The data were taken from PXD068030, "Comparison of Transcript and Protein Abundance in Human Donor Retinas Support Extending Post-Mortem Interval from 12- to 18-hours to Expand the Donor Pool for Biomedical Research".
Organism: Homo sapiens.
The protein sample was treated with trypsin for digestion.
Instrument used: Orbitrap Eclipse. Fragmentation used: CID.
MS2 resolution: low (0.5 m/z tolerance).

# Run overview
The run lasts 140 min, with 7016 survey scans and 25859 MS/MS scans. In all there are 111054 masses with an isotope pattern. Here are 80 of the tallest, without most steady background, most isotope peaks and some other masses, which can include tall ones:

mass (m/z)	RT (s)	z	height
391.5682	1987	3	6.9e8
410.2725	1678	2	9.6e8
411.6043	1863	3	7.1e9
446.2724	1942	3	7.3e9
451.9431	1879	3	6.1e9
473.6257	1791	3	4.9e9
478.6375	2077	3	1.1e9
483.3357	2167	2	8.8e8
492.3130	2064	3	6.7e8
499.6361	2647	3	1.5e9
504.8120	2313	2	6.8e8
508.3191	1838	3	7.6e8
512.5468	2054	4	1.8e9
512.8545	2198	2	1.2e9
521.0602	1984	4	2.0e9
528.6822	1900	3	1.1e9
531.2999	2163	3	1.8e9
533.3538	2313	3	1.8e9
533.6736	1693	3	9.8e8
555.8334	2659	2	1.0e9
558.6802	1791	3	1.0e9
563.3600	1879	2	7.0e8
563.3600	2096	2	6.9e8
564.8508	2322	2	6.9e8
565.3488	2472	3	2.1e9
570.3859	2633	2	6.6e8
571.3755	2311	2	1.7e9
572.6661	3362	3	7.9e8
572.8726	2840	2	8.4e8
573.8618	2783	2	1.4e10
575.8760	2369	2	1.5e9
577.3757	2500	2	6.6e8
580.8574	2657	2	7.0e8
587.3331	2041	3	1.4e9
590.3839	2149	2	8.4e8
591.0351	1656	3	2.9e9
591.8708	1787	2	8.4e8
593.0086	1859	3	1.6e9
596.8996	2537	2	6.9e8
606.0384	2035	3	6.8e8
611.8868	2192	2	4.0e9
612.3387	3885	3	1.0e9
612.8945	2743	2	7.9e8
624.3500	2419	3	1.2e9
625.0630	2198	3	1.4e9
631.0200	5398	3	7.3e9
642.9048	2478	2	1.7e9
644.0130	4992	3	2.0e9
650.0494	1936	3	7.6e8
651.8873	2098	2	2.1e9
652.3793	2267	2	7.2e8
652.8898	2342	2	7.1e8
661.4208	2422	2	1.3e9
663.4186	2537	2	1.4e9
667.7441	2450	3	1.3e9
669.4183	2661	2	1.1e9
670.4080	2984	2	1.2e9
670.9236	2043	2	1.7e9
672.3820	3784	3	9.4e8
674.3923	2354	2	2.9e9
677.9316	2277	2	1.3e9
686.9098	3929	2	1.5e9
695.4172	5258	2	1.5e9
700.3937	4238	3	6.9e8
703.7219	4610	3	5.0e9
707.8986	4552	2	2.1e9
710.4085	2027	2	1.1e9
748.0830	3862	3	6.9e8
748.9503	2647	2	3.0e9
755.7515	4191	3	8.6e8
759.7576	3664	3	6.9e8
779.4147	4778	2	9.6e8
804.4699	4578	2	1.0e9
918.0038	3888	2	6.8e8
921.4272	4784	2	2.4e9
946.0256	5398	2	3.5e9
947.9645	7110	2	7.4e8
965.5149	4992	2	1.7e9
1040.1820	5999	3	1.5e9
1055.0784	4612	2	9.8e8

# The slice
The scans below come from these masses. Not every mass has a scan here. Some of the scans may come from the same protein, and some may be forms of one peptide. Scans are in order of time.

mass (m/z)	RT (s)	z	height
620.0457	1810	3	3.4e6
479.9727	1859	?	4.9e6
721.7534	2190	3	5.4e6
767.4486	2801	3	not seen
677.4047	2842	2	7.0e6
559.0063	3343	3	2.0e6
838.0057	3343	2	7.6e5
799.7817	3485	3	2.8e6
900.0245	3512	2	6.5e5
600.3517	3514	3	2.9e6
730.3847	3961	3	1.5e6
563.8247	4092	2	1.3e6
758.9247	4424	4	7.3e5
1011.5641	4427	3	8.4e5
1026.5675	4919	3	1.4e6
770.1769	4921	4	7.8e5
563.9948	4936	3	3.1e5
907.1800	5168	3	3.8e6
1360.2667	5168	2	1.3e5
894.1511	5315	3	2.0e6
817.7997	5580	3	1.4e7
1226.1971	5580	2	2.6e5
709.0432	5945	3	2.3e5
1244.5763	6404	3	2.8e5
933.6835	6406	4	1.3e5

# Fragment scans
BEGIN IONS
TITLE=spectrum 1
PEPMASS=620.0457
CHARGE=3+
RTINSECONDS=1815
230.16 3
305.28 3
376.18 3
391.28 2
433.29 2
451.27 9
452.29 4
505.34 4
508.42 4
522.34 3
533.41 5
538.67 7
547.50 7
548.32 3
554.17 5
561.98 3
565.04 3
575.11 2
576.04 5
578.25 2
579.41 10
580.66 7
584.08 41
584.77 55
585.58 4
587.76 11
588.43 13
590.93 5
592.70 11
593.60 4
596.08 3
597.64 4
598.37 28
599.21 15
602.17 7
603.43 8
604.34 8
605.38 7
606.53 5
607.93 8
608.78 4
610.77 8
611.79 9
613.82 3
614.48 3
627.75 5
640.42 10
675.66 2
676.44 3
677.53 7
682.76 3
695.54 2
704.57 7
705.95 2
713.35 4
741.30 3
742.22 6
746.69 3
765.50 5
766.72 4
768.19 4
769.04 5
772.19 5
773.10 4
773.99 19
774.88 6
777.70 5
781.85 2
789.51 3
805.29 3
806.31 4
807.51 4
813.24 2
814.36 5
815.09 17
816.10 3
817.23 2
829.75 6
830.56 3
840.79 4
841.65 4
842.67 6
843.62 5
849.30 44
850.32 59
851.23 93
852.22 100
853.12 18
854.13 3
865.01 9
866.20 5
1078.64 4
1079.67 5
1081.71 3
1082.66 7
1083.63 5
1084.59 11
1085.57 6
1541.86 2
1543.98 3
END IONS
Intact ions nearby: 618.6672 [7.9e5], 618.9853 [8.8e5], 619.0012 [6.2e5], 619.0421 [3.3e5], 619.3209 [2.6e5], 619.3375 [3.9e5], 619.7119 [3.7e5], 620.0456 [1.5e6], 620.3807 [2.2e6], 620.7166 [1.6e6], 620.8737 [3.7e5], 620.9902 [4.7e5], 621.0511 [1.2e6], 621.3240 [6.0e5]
Labelled peaks: y1 +K[TMTpro] at 451.27; y2 +Q at 579.41; y4 +GE at 765.50; y7²⁺ +VGK[TMTpro] at 677.53; b1 +[TMTpro]-A at 376.18; b2 +E at 505.34; b5²⁺ +VGK[TMTpro] at 547.50; b6²⁺ +G at 576.04; b7²⁺ +E at 640.42; b8²⁺ +Q at 704.57
Best hit: [TMTpro]-AEVGK[TMTpro]GEQK[TMTpro]
Reliability: very likely, 90%
Source protein: Neurofilament medium polypeptide (NEFM, P07197)

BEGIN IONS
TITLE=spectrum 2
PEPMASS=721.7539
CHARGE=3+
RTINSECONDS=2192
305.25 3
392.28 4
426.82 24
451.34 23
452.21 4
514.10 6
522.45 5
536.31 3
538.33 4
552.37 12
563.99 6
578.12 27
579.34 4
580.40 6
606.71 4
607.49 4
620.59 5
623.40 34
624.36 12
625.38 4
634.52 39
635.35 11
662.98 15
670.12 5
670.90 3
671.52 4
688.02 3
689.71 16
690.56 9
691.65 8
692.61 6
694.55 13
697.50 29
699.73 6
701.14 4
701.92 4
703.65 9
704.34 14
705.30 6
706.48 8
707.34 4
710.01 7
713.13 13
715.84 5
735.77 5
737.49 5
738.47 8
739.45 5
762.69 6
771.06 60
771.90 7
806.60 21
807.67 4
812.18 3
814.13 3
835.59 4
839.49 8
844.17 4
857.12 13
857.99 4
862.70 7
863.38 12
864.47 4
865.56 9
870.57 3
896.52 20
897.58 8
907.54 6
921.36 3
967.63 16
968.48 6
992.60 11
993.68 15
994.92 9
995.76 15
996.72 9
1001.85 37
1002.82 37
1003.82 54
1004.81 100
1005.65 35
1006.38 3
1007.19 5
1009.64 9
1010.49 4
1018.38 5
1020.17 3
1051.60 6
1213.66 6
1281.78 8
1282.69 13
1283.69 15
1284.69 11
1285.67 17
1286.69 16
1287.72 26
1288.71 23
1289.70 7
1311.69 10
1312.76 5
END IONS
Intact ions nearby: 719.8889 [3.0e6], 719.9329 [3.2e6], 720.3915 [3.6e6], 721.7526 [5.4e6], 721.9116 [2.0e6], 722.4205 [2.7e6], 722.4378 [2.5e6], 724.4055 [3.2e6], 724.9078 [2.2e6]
Labelled peaks: y1 +K[TMTpro] at 451.34; y2 +T at 552.37; y3 +A at 623.40; y4 +D at 738.47; y5 +T at 839.49; y6 +G at 896.52; y7 +L at 1009.64; y10 +SSQ at 1311.69; b1 +[TMTpro]-K[TMTpro] at 737.49; b2²⁺ +D at 426.82; b5²⁺ +SSQ at 578.12; b6²⁺ +L at 634.52; b7²⁺ +G at 662.98; b9²⁺ +TD at 771.06; b10²⁺ +A at 806.60; b11²⁺ +T at 857.12; y7-NH3 at 992.60; y1 13C at 452.21; y3 13C at 624.36; y6 13C at 897.58; y7 13C at 1010.49; y10 13C at 1312.76
Best hit: [TMTpro]-K[TMTpro]DSSQLGTDATK[TMTpro]
Reliability: near certain, 99%
Source protein: Band 4.1-like protein 2 (EPB41L2, O43491)

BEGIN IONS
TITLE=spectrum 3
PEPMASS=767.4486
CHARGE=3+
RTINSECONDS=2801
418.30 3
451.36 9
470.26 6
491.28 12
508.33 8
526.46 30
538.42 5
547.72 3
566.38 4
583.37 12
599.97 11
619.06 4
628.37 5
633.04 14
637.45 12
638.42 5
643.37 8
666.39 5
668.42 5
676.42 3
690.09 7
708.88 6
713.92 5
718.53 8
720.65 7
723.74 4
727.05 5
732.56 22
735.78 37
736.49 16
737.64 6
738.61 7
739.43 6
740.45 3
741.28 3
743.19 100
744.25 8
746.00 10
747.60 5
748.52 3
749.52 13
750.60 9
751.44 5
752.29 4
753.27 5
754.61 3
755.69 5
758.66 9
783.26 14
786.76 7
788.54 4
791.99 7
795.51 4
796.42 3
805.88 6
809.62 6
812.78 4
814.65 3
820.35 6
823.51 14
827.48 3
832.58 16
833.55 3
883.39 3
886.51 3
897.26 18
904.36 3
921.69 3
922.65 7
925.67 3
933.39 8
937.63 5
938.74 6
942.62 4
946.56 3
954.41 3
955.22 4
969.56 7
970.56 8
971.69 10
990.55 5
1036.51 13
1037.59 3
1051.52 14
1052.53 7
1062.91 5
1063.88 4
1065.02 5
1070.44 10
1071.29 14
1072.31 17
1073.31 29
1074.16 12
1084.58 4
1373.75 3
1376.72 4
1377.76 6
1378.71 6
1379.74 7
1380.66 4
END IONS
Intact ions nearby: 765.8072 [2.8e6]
Labelled peaks: y1 +K[TMTpro] at 451.36; y2 +G at 508.33; y3 +E at 637.45; y4 +V at 736.49; y6 +GE at 922.65; y7 +N at 1036.51; b5²⁺ at 583.37; b6²⁺ +V at 633.04; b7 +N at 1378.71; b9²⁺ +GE at 783.26; b10²⁺ +V at 832.58; b11²⁺ +E at 897.26; b10-H2O²⁺ at 823.51; b3²⁺ or y2-NH3 at 491.28; y3 13C at 638.42; y7 13C at 1037.59
Best hit: [TMTpro]-K[TMTpro]EDIAVNGEVEGK[TMTpro]
Reliability: near certain, 99%
Source protein: Neurofilament medium polypeptide (NEFM, P07197)

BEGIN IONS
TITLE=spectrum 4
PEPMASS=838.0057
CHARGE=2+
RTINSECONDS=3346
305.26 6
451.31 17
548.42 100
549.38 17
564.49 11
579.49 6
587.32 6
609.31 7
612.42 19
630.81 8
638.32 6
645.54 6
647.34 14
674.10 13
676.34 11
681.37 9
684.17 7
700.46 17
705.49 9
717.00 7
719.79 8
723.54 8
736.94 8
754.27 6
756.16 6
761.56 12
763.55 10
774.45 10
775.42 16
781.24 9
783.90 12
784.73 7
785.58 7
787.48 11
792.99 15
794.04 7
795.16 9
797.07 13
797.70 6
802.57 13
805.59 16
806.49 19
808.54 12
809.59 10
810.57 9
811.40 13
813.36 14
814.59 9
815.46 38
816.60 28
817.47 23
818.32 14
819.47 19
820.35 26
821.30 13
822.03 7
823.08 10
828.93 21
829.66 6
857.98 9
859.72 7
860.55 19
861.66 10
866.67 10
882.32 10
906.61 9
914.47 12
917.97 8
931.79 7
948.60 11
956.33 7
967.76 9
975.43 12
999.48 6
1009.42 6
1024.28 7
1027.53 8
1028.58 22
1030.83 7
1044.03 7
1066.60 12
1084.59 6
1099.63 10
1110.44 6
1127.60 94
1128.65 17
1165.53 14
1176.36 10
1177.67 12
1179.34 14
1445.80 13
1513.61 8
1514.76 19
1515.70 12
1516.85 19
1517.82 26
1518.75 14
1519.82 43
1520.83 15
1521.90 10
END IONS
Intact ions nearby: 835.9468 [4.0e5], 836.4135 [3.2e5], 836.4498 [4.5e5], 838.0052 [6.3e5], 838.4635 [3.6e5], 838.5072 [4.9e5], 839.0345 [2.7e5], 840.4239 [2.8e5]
Labelled peaks: y1 +K[TMTpro] at 451.31; y2 +P at 548.42; y3 +V at 647.34; y4 +N at 761.56; y5 +V at 860.55; y6 +D at 975.43; b3 +[TMTpro]-GPQ at 587.32; b4 +I at 700.46; b5 +D at 815.46; b6 +V at 914.47; b7 +N at 1028.58; b8 +V at 1127.60; a5 at 787.48; a8 at 1099.63; p-H2O²⁺ at 828.93; y2 13C at 549.38; y5 13C at 861.66; b8 13C at 1128.65
Best hit: [TMTpro]-GPQIDVNVPK[TMTpro]
Reliability: near certain, 99%
Source protein: Protein AHNAK2 (AHNAK2, Q8IVF2)

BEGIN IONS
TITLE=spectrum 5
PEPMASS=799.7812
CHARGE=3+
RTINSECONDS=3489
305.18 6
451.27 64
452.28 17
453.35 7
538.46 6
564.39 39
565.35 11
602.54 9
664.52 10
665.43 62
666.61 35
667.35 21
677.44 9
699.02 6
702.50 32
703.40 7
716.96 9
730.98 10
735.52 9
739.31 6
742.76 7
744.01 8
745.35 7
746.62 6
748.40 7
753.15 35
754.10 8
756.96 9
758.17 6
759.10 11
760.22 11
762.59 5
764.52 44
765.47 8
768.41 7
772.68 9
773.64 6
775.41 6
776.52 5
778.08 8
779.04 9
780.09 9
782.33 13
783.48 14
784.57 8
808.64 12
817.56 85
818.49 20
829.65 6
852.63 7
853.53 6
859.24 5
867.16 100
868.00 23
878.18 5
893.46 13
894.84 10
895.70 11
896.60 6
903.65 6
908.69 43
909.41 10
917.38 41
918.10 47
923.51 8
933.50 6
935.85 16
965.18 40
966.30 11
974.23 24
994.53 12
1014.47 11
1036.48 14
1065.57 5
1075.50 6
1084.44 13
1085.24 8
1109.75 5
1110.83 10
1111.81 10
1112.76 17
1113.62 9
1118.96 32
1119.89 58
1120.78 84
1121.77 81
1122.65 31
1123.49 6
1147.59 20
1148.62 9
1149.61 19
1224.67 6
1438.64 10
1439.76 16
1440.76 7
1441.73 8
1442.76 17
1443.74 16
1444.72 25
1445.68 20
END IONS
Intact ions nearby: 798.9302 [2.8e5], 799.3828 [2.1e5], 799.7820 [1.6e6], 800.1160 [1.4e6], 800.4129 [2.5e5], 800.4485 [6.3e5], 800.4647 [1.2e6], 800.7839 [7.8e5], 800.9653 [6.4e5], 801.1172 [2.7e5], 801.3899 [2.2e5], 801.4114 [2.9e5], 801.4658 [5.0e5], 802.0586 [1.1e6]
Labelled peaks: y1 +K[TMTpro] at 451.27; y2 +L at 564.39; y3 +T at 665.43; y4 +V at 764.52; y5 +E at 893.46; y6 +T at 994.53; y7 +A at 1065.57; b7 at 1075.50; b7²⁺ at 538.46; b8²⁺ +Q at 602.54; b9²⁺ +E at 667.35; b10²⁺ +A at 702.50; b11²⁺ +T at 753.15; b12²⁺ +E at 817.56; b13²⁺ +V at 867.16; b14²⁺ +T at 917.38; b15²⁺ +L at 974.23; b11-H2O²⁺ at 744.01; b14-H2O²⁺ at 908.69; b15-H2O²⁺ at 965.18; a4 at 748.40; y1 13C at 452.28; y2 13C at 565.35; y3 13C at 666.61; y4 13C at 765.47
Best hit: [TMTpro]-MSRPEAVQEATEVTLK[TMTpro]
Reliability: near certain, 99%
Source protein: Protein AHNAK2 (AHNAK2, Q8IVF2)

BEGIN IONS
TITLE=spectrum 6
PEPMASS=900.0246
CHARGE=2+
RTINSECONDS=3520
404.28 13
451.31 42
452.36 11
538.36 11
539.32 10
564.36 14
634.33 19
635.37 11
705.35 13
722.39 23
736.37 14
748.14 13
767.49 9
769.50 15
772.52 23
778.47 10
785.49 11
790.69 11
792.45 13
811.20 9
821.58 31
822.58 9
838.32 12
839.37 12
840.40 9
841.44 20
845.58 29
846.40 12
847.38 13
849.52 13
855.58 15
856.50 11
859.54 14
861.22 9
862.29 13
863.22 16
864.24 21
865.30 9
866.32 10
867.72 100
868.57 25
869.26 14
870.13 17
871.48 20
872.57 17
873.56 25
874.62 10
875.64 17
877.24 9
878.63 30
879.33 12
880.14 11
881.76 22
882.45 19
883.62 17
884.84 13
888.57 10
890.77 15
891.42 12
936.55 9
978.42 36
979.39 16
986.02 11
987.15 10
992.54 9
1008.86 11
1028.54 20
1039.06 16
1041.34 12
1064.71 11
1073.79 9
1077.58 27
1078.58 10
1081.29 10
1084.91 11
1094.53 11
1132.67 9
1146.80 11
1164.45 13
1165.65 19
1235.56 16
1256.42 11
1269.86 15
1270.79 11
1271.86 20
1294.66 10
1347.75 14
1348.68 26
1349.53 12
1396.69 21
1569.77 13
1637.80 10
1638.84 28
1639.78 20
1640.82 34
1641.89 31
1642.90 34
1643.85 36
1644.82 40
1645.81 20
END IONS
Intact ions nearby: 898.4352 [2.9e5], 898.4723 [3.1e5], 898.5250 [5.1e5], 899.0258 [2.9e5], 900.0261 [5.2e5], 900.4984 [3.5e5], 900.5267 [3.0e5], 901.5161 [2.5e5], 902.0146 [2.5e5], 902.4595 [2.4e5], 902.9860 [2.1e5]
Labelled peaks: y1 +K[TMTpro] at 451.31; y2 +L at 564.36; y3 +A at 635.37; y4 +S at 722.39; y5 +V at 821.58; y6 +D at 936.55; y8 +SA at 1094.53; y9 +A at 1165.65; y10 +E at 1294.66; b3 +[TMTpro]-SIE at 634.33; b4 +A at 705.35; b5 +S at 792.45; b7 +AD at 978.42; b8 +V at 1077.58; b10 +SA at 1235.56; b11 +L at 1348.68; y1 13C at 452.36; y5 13C at 822.58; b7 13C at 979.39; b8 13C at 1078.58; b11 13C at 1349.53
Best hit: [TMTpro]-SIEASADVSALK[TMTpro]
Reliability: near certain, 99%
Source protein: Protein AHNAK2 (AHNAK2, Q8IVF2)

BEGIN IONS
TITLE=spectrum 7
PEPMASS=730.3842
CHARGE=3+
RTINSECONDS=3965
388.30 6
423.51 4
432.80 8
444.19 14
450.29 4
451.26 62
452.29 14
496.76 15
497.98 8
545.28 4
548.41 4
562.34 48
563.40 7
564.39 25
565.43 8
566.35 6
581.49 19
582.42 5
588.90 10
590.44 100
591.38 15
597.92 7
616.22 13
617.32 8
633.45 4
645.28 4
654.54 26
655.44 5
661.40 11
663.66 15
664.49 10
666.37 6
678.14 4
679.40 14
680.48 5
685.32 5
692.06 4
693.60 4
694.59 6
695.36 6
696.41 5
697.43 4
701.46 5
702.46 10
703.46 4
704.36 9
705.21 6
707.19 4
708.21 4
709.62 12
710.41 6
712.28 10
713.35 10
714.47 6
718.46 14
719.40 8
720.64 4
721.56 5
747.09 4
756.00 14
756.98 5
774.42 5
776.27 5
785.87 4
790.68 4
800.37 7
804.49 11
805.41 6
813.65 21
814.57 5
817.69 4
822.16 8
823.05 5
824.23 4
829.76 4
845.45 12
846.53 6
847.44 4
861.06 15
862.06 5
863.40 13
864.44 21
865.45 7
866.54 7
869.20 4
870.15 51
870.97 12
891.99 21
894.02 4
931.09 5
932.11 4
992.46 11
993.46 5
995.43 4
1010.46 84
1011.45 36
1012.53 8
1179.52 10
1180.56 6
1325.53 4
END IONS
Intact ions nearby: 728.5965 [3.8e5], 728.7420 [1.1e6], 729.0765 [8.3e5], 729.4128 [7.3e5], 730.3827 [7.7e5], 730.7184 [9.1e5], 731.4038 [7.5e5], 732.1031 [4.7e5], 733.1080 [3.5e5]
Labelled peaks: y1 +K[TMTpro] at 451.26; y2 +L at 564.39; y3 +D at 679.40; y5 +QG at 864.44; y6 +M at 995.43; y8 +PS at 1179.52; y8²⁺ at 590.44; b5 at 776.27; b6 +S at 863.40; b7 +F at 1010.46; b10 +PSM at 1325.53; b12²⁺ +QG at 756.00; b13²⁺ +D at 813.65; b14²⁺ +L at 870.15; y3-H2O at 661.40; y8-H2O²⁺ at 581.49; b6-H2O at 845.45; b7-H2O at 992.46; b7-H2O²⁺ at 496.76; b9-H2O²⁺ at 588.90; b13-H2O²⁺ at 804.49; b14-H2O²⁺ at 861.06; y9²⁺ or b10²⁺ at 663.66; b11-H2O²⁺ or y4-H2O at 718.46; y1 13C at 452.29; y2 13C at 565.43; y3 13C at 680.48; y5 13C at 865.45; b7-H2O 13C at 993.46; b7 13C at 1011.45; y8 13C at 1180.56
Best hit: [TMTpro]-VEADGSFPSMQGDLK[TMTpro]
Reliability: near certain, 99%
Source protein: Protein AHNAK2 (AHNAK2, Q8IVF2)

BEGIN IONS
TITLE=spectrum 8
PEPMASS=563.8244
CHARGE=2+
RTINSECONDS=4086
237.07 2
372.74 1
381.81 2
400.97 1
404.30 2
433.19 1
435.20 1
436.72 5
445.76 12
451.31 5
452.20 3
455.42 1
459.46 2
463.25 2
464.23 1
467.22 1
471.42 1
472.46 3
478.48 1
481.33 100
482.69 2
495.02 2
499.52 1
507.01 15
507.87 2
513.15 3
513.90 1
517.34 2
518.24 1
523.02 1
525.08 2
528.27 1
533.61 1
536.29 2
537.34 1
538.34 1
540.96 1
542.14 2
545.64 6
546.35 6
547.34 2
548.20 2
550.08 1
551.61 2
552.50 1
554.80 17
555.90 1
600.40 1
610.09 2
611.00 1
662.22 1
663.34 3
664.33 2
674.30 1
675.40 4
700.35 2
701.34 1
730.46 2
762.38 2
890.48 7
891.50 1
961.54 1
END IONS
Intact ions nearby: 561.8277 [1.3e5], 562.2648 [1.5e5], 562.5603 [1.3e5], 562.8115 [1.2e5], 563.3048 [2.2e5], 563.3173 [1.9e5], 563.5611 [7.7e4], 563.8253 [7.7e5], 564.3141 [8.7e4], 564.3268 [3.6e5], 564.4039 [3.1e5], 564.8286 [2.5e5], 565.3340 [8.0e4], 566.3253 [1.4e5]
Labelled peaks: y2 +AF at 237.07; b4 at 675.40; b5 +S at 762.38; b6 +Q at 890.48; p-H2O²⁺ at 554.80; b6 13C at 891.50
Best hit: [TMTpro]-VLSASQAF
Reliability: very likely, 90%
Source protein: 1-acyl-sn-glycerol-3-phosphate acyltransferase epsilon (AGPAT5, Q9NUQ2)

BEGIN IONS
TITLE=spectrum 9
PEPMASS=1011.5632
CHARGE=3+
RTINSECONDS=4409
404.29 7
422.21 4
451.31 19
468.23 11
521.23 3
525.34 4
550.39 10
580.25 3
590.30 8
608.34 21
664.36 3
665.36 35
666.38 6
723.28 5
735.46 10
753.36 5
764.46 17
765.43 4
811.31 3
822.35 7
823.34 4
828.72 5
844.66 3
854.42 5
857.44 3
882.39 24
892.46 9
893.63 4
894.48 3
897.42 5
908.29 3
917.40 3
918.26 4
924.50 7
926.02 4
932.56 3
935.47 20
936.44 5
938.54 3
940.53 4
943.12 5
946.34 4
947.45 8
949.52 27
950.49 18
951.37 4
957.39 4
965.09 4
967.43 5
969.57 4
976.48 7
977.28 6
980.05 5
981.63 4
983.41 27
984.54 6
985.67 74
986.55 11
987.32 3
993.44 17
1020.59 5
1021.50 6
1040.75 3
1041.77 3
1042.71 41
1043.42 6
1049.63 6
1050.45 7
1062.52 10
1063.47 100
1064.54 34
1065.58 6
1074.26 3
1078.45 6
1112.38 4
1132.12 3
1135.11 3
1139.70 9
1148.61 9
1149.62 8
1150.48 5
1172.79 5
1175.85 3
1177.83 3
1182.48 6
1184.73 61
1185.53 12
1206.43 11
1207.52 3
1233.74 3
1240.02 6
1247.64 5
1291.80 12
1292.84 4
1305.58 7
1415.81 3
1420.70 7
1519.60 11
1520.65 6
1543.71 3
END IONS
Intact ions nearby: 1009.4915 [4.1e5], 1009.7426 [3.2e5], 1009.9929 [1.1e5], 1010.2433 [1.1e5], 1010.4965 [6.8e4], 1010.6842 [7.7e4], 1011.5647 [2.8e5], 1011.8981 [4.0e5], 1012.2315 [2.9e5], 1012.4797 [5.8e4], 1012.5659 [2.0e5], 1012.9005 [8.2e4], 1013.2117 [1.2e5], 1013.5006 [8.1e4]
Labelled peaks: y1 +K[TMTpro] at 451.31; y2 +V at 550.39; y3 +D at 665.36; y4 +V at 764.46; y5 +Q at 892.46; y6 +G at 949.52; y7 +A at 1020.59; y8 +Q at 1148.61; y9 +V at 1247.64; y16²⁺ at 985.67; y17²⁺ +Q at 1049.63; y20²⁺ +ISI at 1206.43; b4 at 735.46; b5 +S at 822.35; b6 +I at 935.47; b6²⁺ at 468.23; b7 +Q at 1063.47; b11 at 1415.81; b12 +Q at 1543.71; b17²⁺ at 1042.71; b19²⁺ +GQ at 1135.11; b20²⁺ +V at 1184.73; b22²⁺ +DV at 1291.80; b18-H2O²⁺ or b18-NH3²⁺ at 1062.52; y3 13C at 666.38; y4 13C at 765.43; b5 13C at 823.34; b6 13C at 936.44; y6 13C at 950.49; b7 13C at 1064.54
Best hit: [TMTpro]-TTDISIQPPSAQLEVQAGQVDVK[TMTpro]
Reliability: near certain, 99%
Source protein: Protein AHNAK2 (AHNAK2, Q8IVF2)

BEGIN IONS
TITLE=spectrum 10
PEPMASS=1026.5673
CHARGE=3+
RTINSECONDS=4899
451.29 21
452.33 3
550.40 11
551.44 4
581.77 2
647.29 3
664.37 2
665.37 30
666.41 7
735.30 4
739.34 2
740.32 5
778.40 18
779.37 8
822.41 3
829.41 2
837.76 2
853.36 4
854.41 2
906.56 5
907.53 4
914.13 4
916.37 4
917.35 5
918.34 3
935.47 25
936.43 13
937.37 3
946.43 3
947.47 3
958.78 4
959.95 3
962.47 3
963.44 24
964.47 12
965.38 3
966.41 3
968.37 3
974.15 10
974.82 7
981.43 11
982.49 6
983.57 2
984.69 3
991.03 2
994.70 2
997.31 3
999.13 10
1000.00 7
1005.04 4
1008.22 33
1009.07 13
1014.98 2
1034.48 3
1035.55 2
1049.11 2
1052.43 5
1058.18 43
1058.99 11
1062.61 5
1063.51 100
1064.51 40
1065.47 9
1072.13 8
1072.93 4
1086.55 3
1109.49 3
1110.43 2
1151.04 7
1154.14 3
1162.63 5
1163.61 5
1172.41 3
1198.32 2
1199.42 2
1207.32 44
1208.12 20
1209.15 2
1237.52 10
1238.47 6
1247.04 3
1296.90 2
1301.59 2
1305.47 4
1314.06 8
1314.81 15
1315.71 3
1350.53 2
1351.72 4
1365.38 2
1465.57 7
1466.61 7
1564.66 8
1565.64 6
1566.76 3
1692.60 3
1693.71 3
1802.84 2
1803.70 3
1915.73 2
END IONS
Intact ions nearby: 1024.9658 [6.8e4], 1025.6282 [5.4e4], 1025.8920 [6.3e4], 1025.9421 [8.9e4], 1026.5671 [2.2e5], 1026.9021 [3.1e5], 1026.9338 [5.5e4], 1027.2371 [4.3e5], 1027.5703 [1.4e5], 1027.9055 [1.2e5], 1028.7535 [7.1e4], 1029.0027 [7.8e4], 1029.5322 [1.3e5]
Labelled peaks: y1 +K[TMTpro] at 451.29; y2 +V at 550.40; y3 +D at 665.37; y4 +L at 778.40; y5 +Q at 906.56; y6 +G at 963.44; y7 +A at 1034.48; y8 +Q at 1162.63; y8²⁺ at 581.77; y16²⁺ at 1008.22; y17²⁺ +Q at 1072.13; b4 at 735.30; b5 +S at 822.41; b6 +I at 935.47; b7 +Q at 1063.51; b14 at 1802.84; b17²⁺ +LQA at 1058.18; b18²⁺ +G at 1086.55; b20²⁺ +QL at 1207.32; y16-H2O²⁺ at 999.13; y1 13C at 452.33; y2 13C at 551.44; y3 13C at 666.41; y4 13C at 779.37; b6 13C at 936.43; y6 13C at 964.47; b7 13C at 1064.51; b14 13C at 1803.70
Best hit: [TMTpro]-TTDLSIQPPSTDLELQAGQLDVK[TMTpro]
Reliability: near certain, 99%
Source protein: Protein AHNAK2 (AHNAK2, Q8IVF2)

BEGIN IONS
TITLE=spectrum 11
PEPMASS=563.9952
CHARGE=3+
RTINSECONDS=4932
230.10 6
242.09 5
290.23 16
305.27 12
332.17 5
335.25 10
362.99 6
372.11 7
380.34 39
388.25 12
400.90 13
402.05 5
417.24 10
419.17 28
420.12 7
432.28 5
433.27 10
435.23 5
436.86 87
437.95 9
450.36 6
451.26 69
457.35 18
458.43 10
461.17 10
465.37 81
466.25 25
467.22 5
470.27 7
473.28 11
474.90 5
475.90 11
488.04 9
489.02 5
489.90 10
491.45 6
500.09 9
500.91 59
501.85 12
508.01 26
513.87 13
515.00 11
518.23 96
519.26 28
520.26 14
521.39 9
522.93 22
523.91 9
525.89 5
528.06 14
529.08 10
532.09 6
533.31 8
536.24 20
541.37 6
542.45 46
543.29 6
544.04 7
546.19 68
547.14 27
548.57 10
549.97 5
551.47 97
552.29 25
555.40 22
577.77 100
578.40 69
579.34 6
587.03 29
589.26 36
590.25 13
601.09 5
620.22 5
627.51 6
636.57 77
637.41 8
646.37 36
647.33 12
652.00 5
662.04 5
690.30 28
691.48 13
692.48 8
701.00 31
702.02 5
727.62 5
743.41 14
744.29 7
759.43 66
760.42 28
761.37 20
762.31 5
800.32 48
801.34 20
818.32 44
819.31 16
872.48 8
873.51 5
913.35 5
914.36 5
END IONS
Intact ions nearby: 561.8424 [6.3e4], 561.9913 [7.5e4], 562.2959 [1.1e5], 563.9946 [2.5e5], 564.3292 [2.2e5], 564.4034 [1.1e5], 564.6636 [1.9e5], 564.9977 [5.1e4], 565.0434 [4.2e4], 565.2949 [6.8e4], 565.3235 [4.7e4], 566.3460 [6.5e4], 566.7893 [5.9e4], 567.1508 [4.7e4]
Labelled peaks: y2 +DR at 290.23; y3 +E at 419.17; y4 +V at 518.23; y5 +A at 589.26; y6 +T at 690.30; y8 +GA at 818.32; y10²⁺ +LL at 522.93; b2 +[TMTpro]-DL at 533.31; b3 +I at 646.37; b4 +L at 759.43; b5 +L at 872.48; b6²⁺ +G at 465.37; b7²⁺ +A at 500.91; b8²⁺ +T at 551.47; b9²⁺ +A at 587.03; b10²⁺ +V at 636.57; b11²⁺ +E at 701.00; b8-H2O²⁺ at 542.45; y4 13C at 519.26; y5 13C at 590.25; b3 13C at 647.33; y6 13C at 691.48; b4 13C at 760.42; y8 13C at 819.31; b5 13C at 873.51
Best hit: [TMTpro]-DLILLGATAVEDR
Reliability: near certain, 99%
Source protein: Phospholipid-transporting ATPase IF (ATP11B, Q9Y2G3)

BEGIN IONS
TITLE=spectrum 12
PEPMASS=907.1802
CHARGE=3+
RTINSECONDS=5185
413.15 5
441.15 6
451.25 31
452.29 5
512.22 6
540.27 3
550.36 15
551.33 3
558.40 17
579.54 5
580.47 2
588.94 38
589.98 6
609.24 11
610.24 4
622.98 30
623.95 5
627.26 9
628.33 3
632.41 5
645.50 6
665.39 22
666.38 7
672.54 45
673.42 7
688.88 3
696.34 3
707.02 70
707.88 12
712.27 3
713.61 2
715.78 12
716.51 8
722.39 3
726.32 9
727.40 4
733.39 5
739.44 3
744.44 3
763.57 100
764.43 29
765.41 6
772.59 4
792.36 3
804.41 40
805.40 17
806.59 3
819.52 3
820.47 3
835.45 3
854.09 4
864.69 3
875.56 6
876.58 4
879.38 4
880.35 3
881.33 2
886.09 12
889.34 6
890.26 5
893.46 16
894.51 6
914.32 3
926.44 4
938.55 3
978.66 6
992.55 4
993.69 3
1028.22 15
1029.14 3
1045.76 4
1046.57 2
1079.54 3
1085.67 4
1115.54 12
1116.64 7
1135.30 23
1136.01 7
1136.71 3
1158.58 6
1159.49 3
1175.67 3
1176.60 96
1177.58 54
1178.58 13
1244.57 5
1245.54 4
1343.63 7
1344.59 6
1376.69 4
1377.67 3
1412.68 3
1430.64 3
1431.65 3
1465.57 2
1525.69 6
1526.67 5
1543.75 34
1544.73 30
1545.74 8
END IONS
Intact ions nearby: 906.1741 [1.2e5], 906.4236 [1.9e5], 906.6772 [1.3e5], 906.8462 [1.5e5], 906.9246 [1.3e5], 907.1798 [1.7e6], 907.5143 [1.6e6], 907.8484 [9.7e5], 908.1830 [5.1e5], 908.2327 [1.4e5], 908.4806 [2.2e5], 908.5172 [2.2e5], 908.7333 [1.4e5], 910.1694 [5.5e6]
Labelled peaks: y1 +K[TMTpro] at 451.25; y2 +V at 550.36; y3 +D at 665.39; y4 +V at 764.43; y5 +E at 893.46; y6 +V at 992.55; y7 +S at 1079.54; y8 +P at 1176.60; y8²⁺ at 588.94; y10 +SL at 1376.69; y10²⁺ at 688.88; b3 +[TMTpro]-VEV at 632.41; b4 +T at 733.39; b5 +A at 804.41; b8 +PDV at 1115.54; b8²⁺ at 558.40; b9 +E at 1244.57; b9²⁺ at 622.98; b10 +V at 1343.63; b10²⁺ at 672.54; b11 +S at 1430.64; b11²⁺ at 715.78; b12 +L at 1543.75; b17²⁺ at 1028.22; b19²⁺ +DV at 1135.30; b11-H2O at 1412.68; b11-H2O²⁺ at 707.02; b12-H2O²⁺ at 763.57; y1 13C at 452.29; y2 13C at 551.33; y3 13C at 666.38; y4 13C at 765.41; b5 13C at 805.40; y5 13C at 894.51; y6 13C at 993.69; b8 13C at 1116.64; y8 13C at 1177.58; b9 13C at 1245.54; b10 13C at 1344.59; y10 13C at 1377.67; b11 13C at 1431.65; b12 13C at 1544.73
Best hit: [TMTpro]-VEVTAPDVEVSLPSVEVDVK[TMTpro]
Reliability: near certain, 99%
Source protein: Protein AHNAK2 (AHNAK2, Q8IVF2)

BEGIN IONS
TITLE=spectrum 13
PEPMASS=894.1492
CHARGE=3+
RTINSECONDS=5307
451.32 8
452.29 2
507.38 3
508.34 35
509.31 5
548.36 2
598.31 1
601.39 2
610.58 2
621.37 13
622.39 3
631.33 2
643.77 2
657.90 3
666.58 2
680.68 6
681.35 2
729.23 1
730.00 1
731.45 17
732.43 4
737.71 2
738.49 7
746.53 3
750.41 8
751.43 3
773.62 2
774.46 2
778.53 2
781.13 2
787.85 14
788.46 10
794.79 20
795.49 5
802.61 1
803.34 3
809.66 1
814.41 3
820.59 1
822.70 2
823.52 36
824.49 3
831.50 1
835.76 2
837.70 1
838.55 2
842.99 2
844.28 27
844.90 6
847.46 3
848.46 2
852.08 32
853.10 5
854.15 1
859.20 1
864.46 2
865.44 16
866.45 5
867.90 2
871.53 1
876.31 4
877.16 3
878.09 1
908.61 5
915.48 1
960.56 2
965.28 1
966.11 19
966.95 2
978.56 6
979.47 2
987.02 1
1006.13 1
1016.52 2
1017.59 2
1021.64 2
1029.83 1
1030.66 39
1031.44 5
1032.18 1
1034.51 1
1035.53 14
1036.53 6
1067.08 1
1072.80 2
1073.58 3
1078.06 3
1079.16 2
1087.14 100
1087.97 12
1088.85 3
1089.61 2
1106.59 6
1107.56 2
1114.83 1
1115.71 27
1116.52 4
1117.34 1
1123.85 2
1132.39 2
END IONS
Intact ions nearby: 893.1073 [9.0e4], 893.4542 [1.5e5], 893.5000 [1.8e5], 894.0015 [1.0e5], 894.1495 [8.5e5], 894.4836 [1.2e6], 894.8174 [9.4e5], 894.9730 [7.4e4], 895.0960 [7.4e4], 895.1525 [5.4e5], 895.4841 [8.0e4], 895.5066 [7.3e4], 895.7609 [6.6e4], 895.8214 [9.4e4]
Labelled peaks: y1 +K[TMTpro] at 451.32; y2 +G at 508.34; y3 +I at 621.37; y4 +E at 750.41; y5 +D at 865.44; y6 +L at 978.56; y7 +G at 1035.53; y8 +A at 1106.59; b11²⁺ at 787.85; b12²⁺ +A at 823.52; b13²⁺ +G at 852.08; b14²⁺ +L at 908.61; b15²⁺ +D at 966.11; b16²⁺ +E at 1030.66; b17²⁺ +I at 1087.14; b18²⁺ +G at 1115.71; y6-H2O at 960.56; b10²⁺ or y11²⁺ at 731.45; y1 13C at 452.29; y2 13C at 509.31; y3 13C at 622.39; y4 13C at 751.43; y5 13C at 866.45; y6 13C at 979.47; y7 13C at 1036.53; y8 13C at 1107.56
Best hit: [TMTpro]-DHSPDLYSLELAGLDEIGK[TMTpro]
Reliability: near certain, 99%
Source protein: Renin receptor (ATP6AP2, O75787)

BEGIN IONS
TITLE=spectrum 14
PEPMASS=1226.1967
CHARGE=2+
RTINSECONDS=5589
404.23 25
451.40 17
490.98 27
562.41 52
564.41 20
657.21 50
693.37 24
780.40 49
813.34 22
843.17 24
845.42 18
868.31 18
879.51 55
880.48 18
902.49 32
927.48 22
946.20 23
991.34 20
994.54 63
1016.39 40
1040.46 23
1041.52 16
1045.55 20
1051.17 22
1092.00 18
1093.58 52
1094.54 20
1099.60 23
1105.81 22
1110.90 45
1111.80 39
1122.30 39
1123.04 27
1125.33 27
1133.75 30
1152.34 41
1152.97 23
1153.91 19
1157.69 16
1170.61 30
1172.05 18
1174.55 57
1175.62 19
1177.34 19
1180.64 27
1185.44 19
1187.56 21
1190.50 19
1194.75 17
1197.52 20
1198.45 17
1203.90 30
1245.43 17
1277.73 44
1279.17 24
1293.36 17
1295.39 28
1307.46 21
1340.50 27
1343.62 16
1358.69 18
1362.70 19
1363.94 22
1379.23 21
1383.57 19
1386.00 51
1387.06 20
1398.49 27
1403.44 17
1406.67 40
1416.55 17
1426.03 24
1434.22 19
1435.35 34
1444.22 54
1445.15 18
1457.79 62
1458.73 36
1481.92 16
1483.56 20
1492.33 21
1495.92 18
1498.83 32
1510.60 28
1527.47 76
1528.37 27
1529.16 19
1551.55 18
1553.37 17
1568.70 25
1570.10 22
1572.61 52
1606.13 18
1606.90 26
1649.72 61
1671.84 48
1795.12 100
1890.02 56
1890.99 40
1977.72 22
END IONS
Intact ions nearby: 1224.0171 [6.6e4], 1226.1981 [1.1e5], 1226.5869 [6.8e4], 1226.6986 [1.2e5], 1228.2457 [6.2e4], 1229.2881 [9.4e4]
Labelled peaks: y1 +K[TMTpro] at 451.40; y2 +L at 564.41; y3 +E at 693.37; y4 +S at 780.40; y5 +V at 879.51; y6 +D at 994.54; y7 +V at 1093.58; y9 +AL at 1277.73; y10 +E at 1406.67; y12 +SI at 1606.90; y15 +PGE at 1890.02; b1 +[TMTpro]-V at 404.23; b3 +SA at 562.41; b6 +PGE at 845.42; b8 +SI at 1045.55; b9 +E at 1174.55; b11 +AL at 1358.69; b12 +V at 1457.79; b14 +DV at 1671.84; y5 13C at 880.48; y7 13C at 1094.54; b9 13C at 1175.62; b12 13C at 1458.73; y15 13C at 1890.99
Best hit: [TMTpro]-VSAPGESIEALVDVSELK[TMTpro]
Reliability: near certain, 99%
Source protein: Protein AHNAK2 (AHNAK2, Q8IVF2)

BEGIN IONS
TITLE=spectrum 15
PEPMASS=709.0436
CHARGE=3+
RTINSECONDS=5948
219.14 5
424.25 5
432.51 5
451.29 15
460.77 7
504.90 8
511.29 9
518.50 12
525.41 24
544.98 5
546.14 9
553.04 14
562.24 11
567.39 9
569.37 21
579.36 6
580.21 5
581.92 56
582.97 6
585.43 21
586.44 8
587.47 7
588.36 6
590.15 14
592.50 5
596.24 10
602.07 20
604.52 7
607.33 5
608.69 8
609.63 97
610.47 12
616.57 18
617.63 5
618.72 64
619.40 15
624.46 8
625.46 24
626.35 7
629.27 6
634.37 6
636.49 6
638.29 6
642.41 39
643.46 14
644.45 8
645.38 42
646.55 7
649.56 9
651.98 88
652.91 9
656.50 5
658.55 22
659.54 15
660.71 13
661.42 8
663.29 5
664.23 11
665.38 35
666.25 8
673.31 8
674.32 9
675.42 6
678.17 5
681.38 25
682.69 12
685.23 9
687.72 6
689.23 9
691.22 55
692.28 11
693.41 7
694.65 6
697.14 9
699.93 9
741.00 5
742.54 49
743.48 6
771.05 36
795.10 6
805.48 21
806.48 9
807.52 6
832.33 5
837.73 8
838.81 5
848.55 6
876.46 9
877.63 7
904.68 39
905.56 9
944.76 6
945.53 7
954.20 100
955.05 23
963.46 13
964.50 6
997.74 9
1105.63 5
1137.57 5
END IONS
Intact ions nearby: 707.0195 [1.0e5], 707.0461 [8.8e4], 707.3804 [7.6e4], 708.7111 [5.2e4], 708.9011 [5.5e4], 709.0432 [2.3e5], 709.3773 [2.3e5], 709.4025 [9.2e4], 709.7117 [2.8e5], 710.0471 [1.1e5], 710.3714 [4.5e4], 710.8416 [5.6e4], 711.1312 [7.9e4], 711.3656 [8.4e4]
Labelled peaks: y2 +SI at 219.14; y6 at 585.43; y7 +G at 642.41; y8 +Y at 805.48; y9 +A at 876.46; y10 +S at 963.46; b3 +[TMTpro]-DFP at 664.23; b9²⁺ at 581.92; b10²⁺ +S at 625.46; b12²⁺ +AY at 742.54; b13²⁺ +G at 771.05; b16²⁺ +PGL at 904.68; b17²⁺ +V at 954.20; b18²⁺ +S at 997.74; y7-H2O at 624.46; b10-H2O²⁺ at 616.57; b11-H2O²⁺ at 651.98; a3 at 636.49; b2 or y6-H2O at 567.39; y6 13C at 586.44; y7 13C at 643.46; y8 13C at 806.48; y10 13C at 964.50
Best hit: [TMTpro]-DFPGAAGEISAYGPGLVSI
Reliability: very likely, 90%
Source protein: Band 4.1-like protein 2 (EPB41L2, O43491)

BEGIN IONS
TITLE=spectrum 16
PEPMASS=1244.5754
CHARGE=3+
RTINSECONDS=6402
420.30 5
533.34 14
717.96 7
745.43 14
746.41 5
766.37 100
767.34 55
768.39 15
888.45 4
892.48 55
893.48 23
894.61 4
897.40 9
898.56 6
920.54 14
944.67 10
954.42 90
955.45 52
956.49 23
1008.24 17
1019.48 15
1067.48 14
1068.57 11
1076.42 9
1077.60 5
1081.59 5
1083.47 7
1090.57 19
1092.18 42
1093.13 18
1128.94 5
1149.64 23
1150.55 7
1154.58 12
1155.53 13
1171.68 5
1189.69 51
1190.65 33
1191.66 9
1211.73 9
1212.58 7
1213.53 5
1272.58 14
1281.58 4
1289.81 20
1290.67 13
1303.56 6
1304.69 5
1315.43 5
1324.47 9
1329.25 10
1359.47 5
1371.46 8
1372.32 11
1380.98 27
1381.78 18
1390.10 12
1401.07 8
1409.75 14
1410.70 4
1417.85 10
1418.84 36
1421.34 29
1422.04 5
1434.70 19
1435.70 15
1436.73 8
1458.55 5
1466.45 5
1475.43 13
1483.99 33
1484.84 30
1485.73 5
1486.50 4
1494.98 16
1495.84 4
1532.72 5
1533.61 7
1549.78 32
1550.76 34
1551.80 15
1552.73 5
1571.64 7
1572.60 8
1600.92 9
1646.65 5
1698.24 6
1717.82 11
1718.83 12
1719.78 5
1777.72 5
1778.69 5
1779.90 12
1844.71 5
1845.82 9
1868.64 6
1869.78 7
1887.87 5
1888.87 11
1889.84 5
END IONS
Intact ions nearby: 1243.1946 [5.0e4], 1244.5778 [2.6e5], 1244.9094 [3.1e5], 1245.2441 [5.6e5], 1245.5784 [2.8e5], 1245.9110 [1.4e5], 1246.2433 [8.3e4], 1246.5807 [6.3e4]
Labelled peaks: y6 at 766.37; y7 +M at 897.40; y8 +G at 954.42; y9 +I at 1067.48; y10 +S at 1154.58; y16 at 1844.71; y18²⁺ +GL at 1008.24; y20²⁺ +PA at 1092.18; y21²⁺ +D at 1149.64; y25²⁺ at 1372.32; b1 +[TMTpro]-D at 420.30; b2 +L at 533.34; b4 +PD at 745.43; b5 +F at 892.48; b7 +PS at 1076.42; b8 +I at 1189.69; b9 +N at 1303.56; b10 +M at 1434.70; b11 +D at 1549.78; b12 +P at 1646.65; b13 +A at 1717.82; b15 +GL at 1887.87; b15²⁺ at 944.67; b21²⁺ at 1289.81; b23²⁺ +SI at 1390.10; b25²⁺ +GM at 1483.99; b8-H2O at 1171.68; b4 13C at 746.41; y6 13C at 767.34; b5 13C at 893.48; y8 13C at 955.45; y9 13C at 1068.57; b7 13C at 1077.60; b8 13C at 1190.65; b9 13C at 1304.69; b10 13C at 1435.70; b11 13C at 1550.76; b13 13C at 1718.83
Best hit: [TMTpro]-DLPDFPSINMDPAGLDDEDDTSIGMPSLMYR
Reliability: near certain, 99%
Source protein: Reticulophagy regulator 3 (RETREG3, Q86VR2)

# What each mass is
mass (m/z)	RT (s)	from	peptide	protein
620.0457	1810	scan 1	[TMTpro]-AEVGK[TMTpro]GEQK[TMTpro]	NEFM
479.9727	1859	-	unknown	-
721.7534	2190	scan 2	[TMTpro]-K[TMTpro]DSSQLGTDATK[TMTpro]	EPB41L2
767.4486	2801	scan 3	[TMTpro]-K[TMTpro]EDIAVNGEVEGK[TMTpro]	NEFM
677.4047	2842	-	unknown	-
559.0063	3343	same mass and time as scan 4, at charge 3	[TMTpro]-GPQIDVNVPK[TMTpro]	AHNAK2
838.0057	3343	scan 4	[TMTpro]-GPQIDVNVPK[TMTpro]	AHNAK2
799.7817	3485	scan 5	[TMTpro]-MSRPEAVQEATEVTLK[TMTpro]	AHNAK2
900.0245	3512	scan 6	[TMTpro]-SIEASADVSALK[TMTpro]	AHNAK2
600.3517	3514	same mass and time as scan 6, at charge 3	[TMTpro]-SIEASADVSALK[TMTpro]	AHNAK2
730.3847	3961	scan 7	[TMTpro]-VEADGSFPSMQGDLK[TMTpro]	AHNAK2
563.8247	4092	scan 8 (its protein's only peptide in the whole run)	[TMTpro]-VLSASQAF	AGPAT5 (rests on one peptide)
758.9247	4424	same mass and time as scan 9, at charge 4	[TMTpro]-TTDISIQPPSAQLEVQAGQVDVK[TMTpro]	AHNAK2
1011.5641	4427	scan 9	[TMTpro]-TTDISIQPPSAQLEVQAGQVDVK[TMTpro]	AHNAK2
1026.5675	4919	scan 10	[TMTpro]-TTDLSIQPPSTDLELQAGQLDVK[TMTpro]	AHNAK2
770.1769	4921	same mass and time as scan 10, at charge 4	[TMTpro]-TTDLSIQPPSTDLELQAGQLDVK[TMTpro]	AHNAK2
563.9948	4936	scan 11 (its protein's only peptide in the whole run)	[TMTpro]-DLILLGATAVEDR	ATP11B (rests on one peptide)
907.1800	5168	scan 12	[TMTpro]-VEVTAPDVEVSLPSVEVDVK[TMTpro]	AHNAK2
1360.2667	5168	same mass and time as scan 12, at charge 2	[TMTpro]-VEVTAPDVEVSLPSVEVDVK[TMTpro]	AHNAK2
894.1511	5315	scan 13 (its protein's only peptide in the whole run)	[TMTpro]-DHSPDLYSLELAGLDEIGK[TMTpro]	ATP6AP2 (rests on one peptide)
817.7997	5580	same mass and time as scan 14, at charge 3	[TMTpro]-VSAPGESIEALVDVSELK[TMTpro]	AHNAK2
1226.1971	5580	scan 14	[TMTpro]-VSAPGESIEALVDVSELK[TMTpro]	AHNAK2
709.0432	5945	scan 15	[TMTpro]-DFPGAAGEISAYGPGLVSI	EPB41L2
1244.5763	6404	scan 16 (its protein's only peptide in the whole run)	[TMTpro]-DLPDFPSINMDPAGLDDEDDTSIGMPSLMYR	RETREG3 (rests on one peptide)
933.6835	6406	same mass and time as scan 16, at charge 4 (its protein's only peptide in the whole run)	[TMTpro]-DLPDFPSINMDPAGLDDEDDTSIGMPSLMYR	RETREG3 (rests on one peptide)

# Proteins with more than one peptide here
- Scans 1 and 3: 2 peptides of Neurofilament medium polypeptide (NEFM, P07197). These scans cover residues 694-702 and 797-809 of its 916 residues.
- Scans 2 and 15: 2 peptides of Band 4.1-like protein 2 (EPB41L2, O43491). These scans cover residues 13-24 and 566-584 of its 1005 residues.
- Scans 4, 5, 6, 7, 9, 10, 12 and 14: 8 peptides of Protein AHNAK2 (AHNAK2, Q8IVF2). These scans cover residues 101-116, 1373-1395, 2270-2289, 2336-2347, 2660-2677, 2693-2715, 2843-2857 and 4398-4407 of its 5795 residues.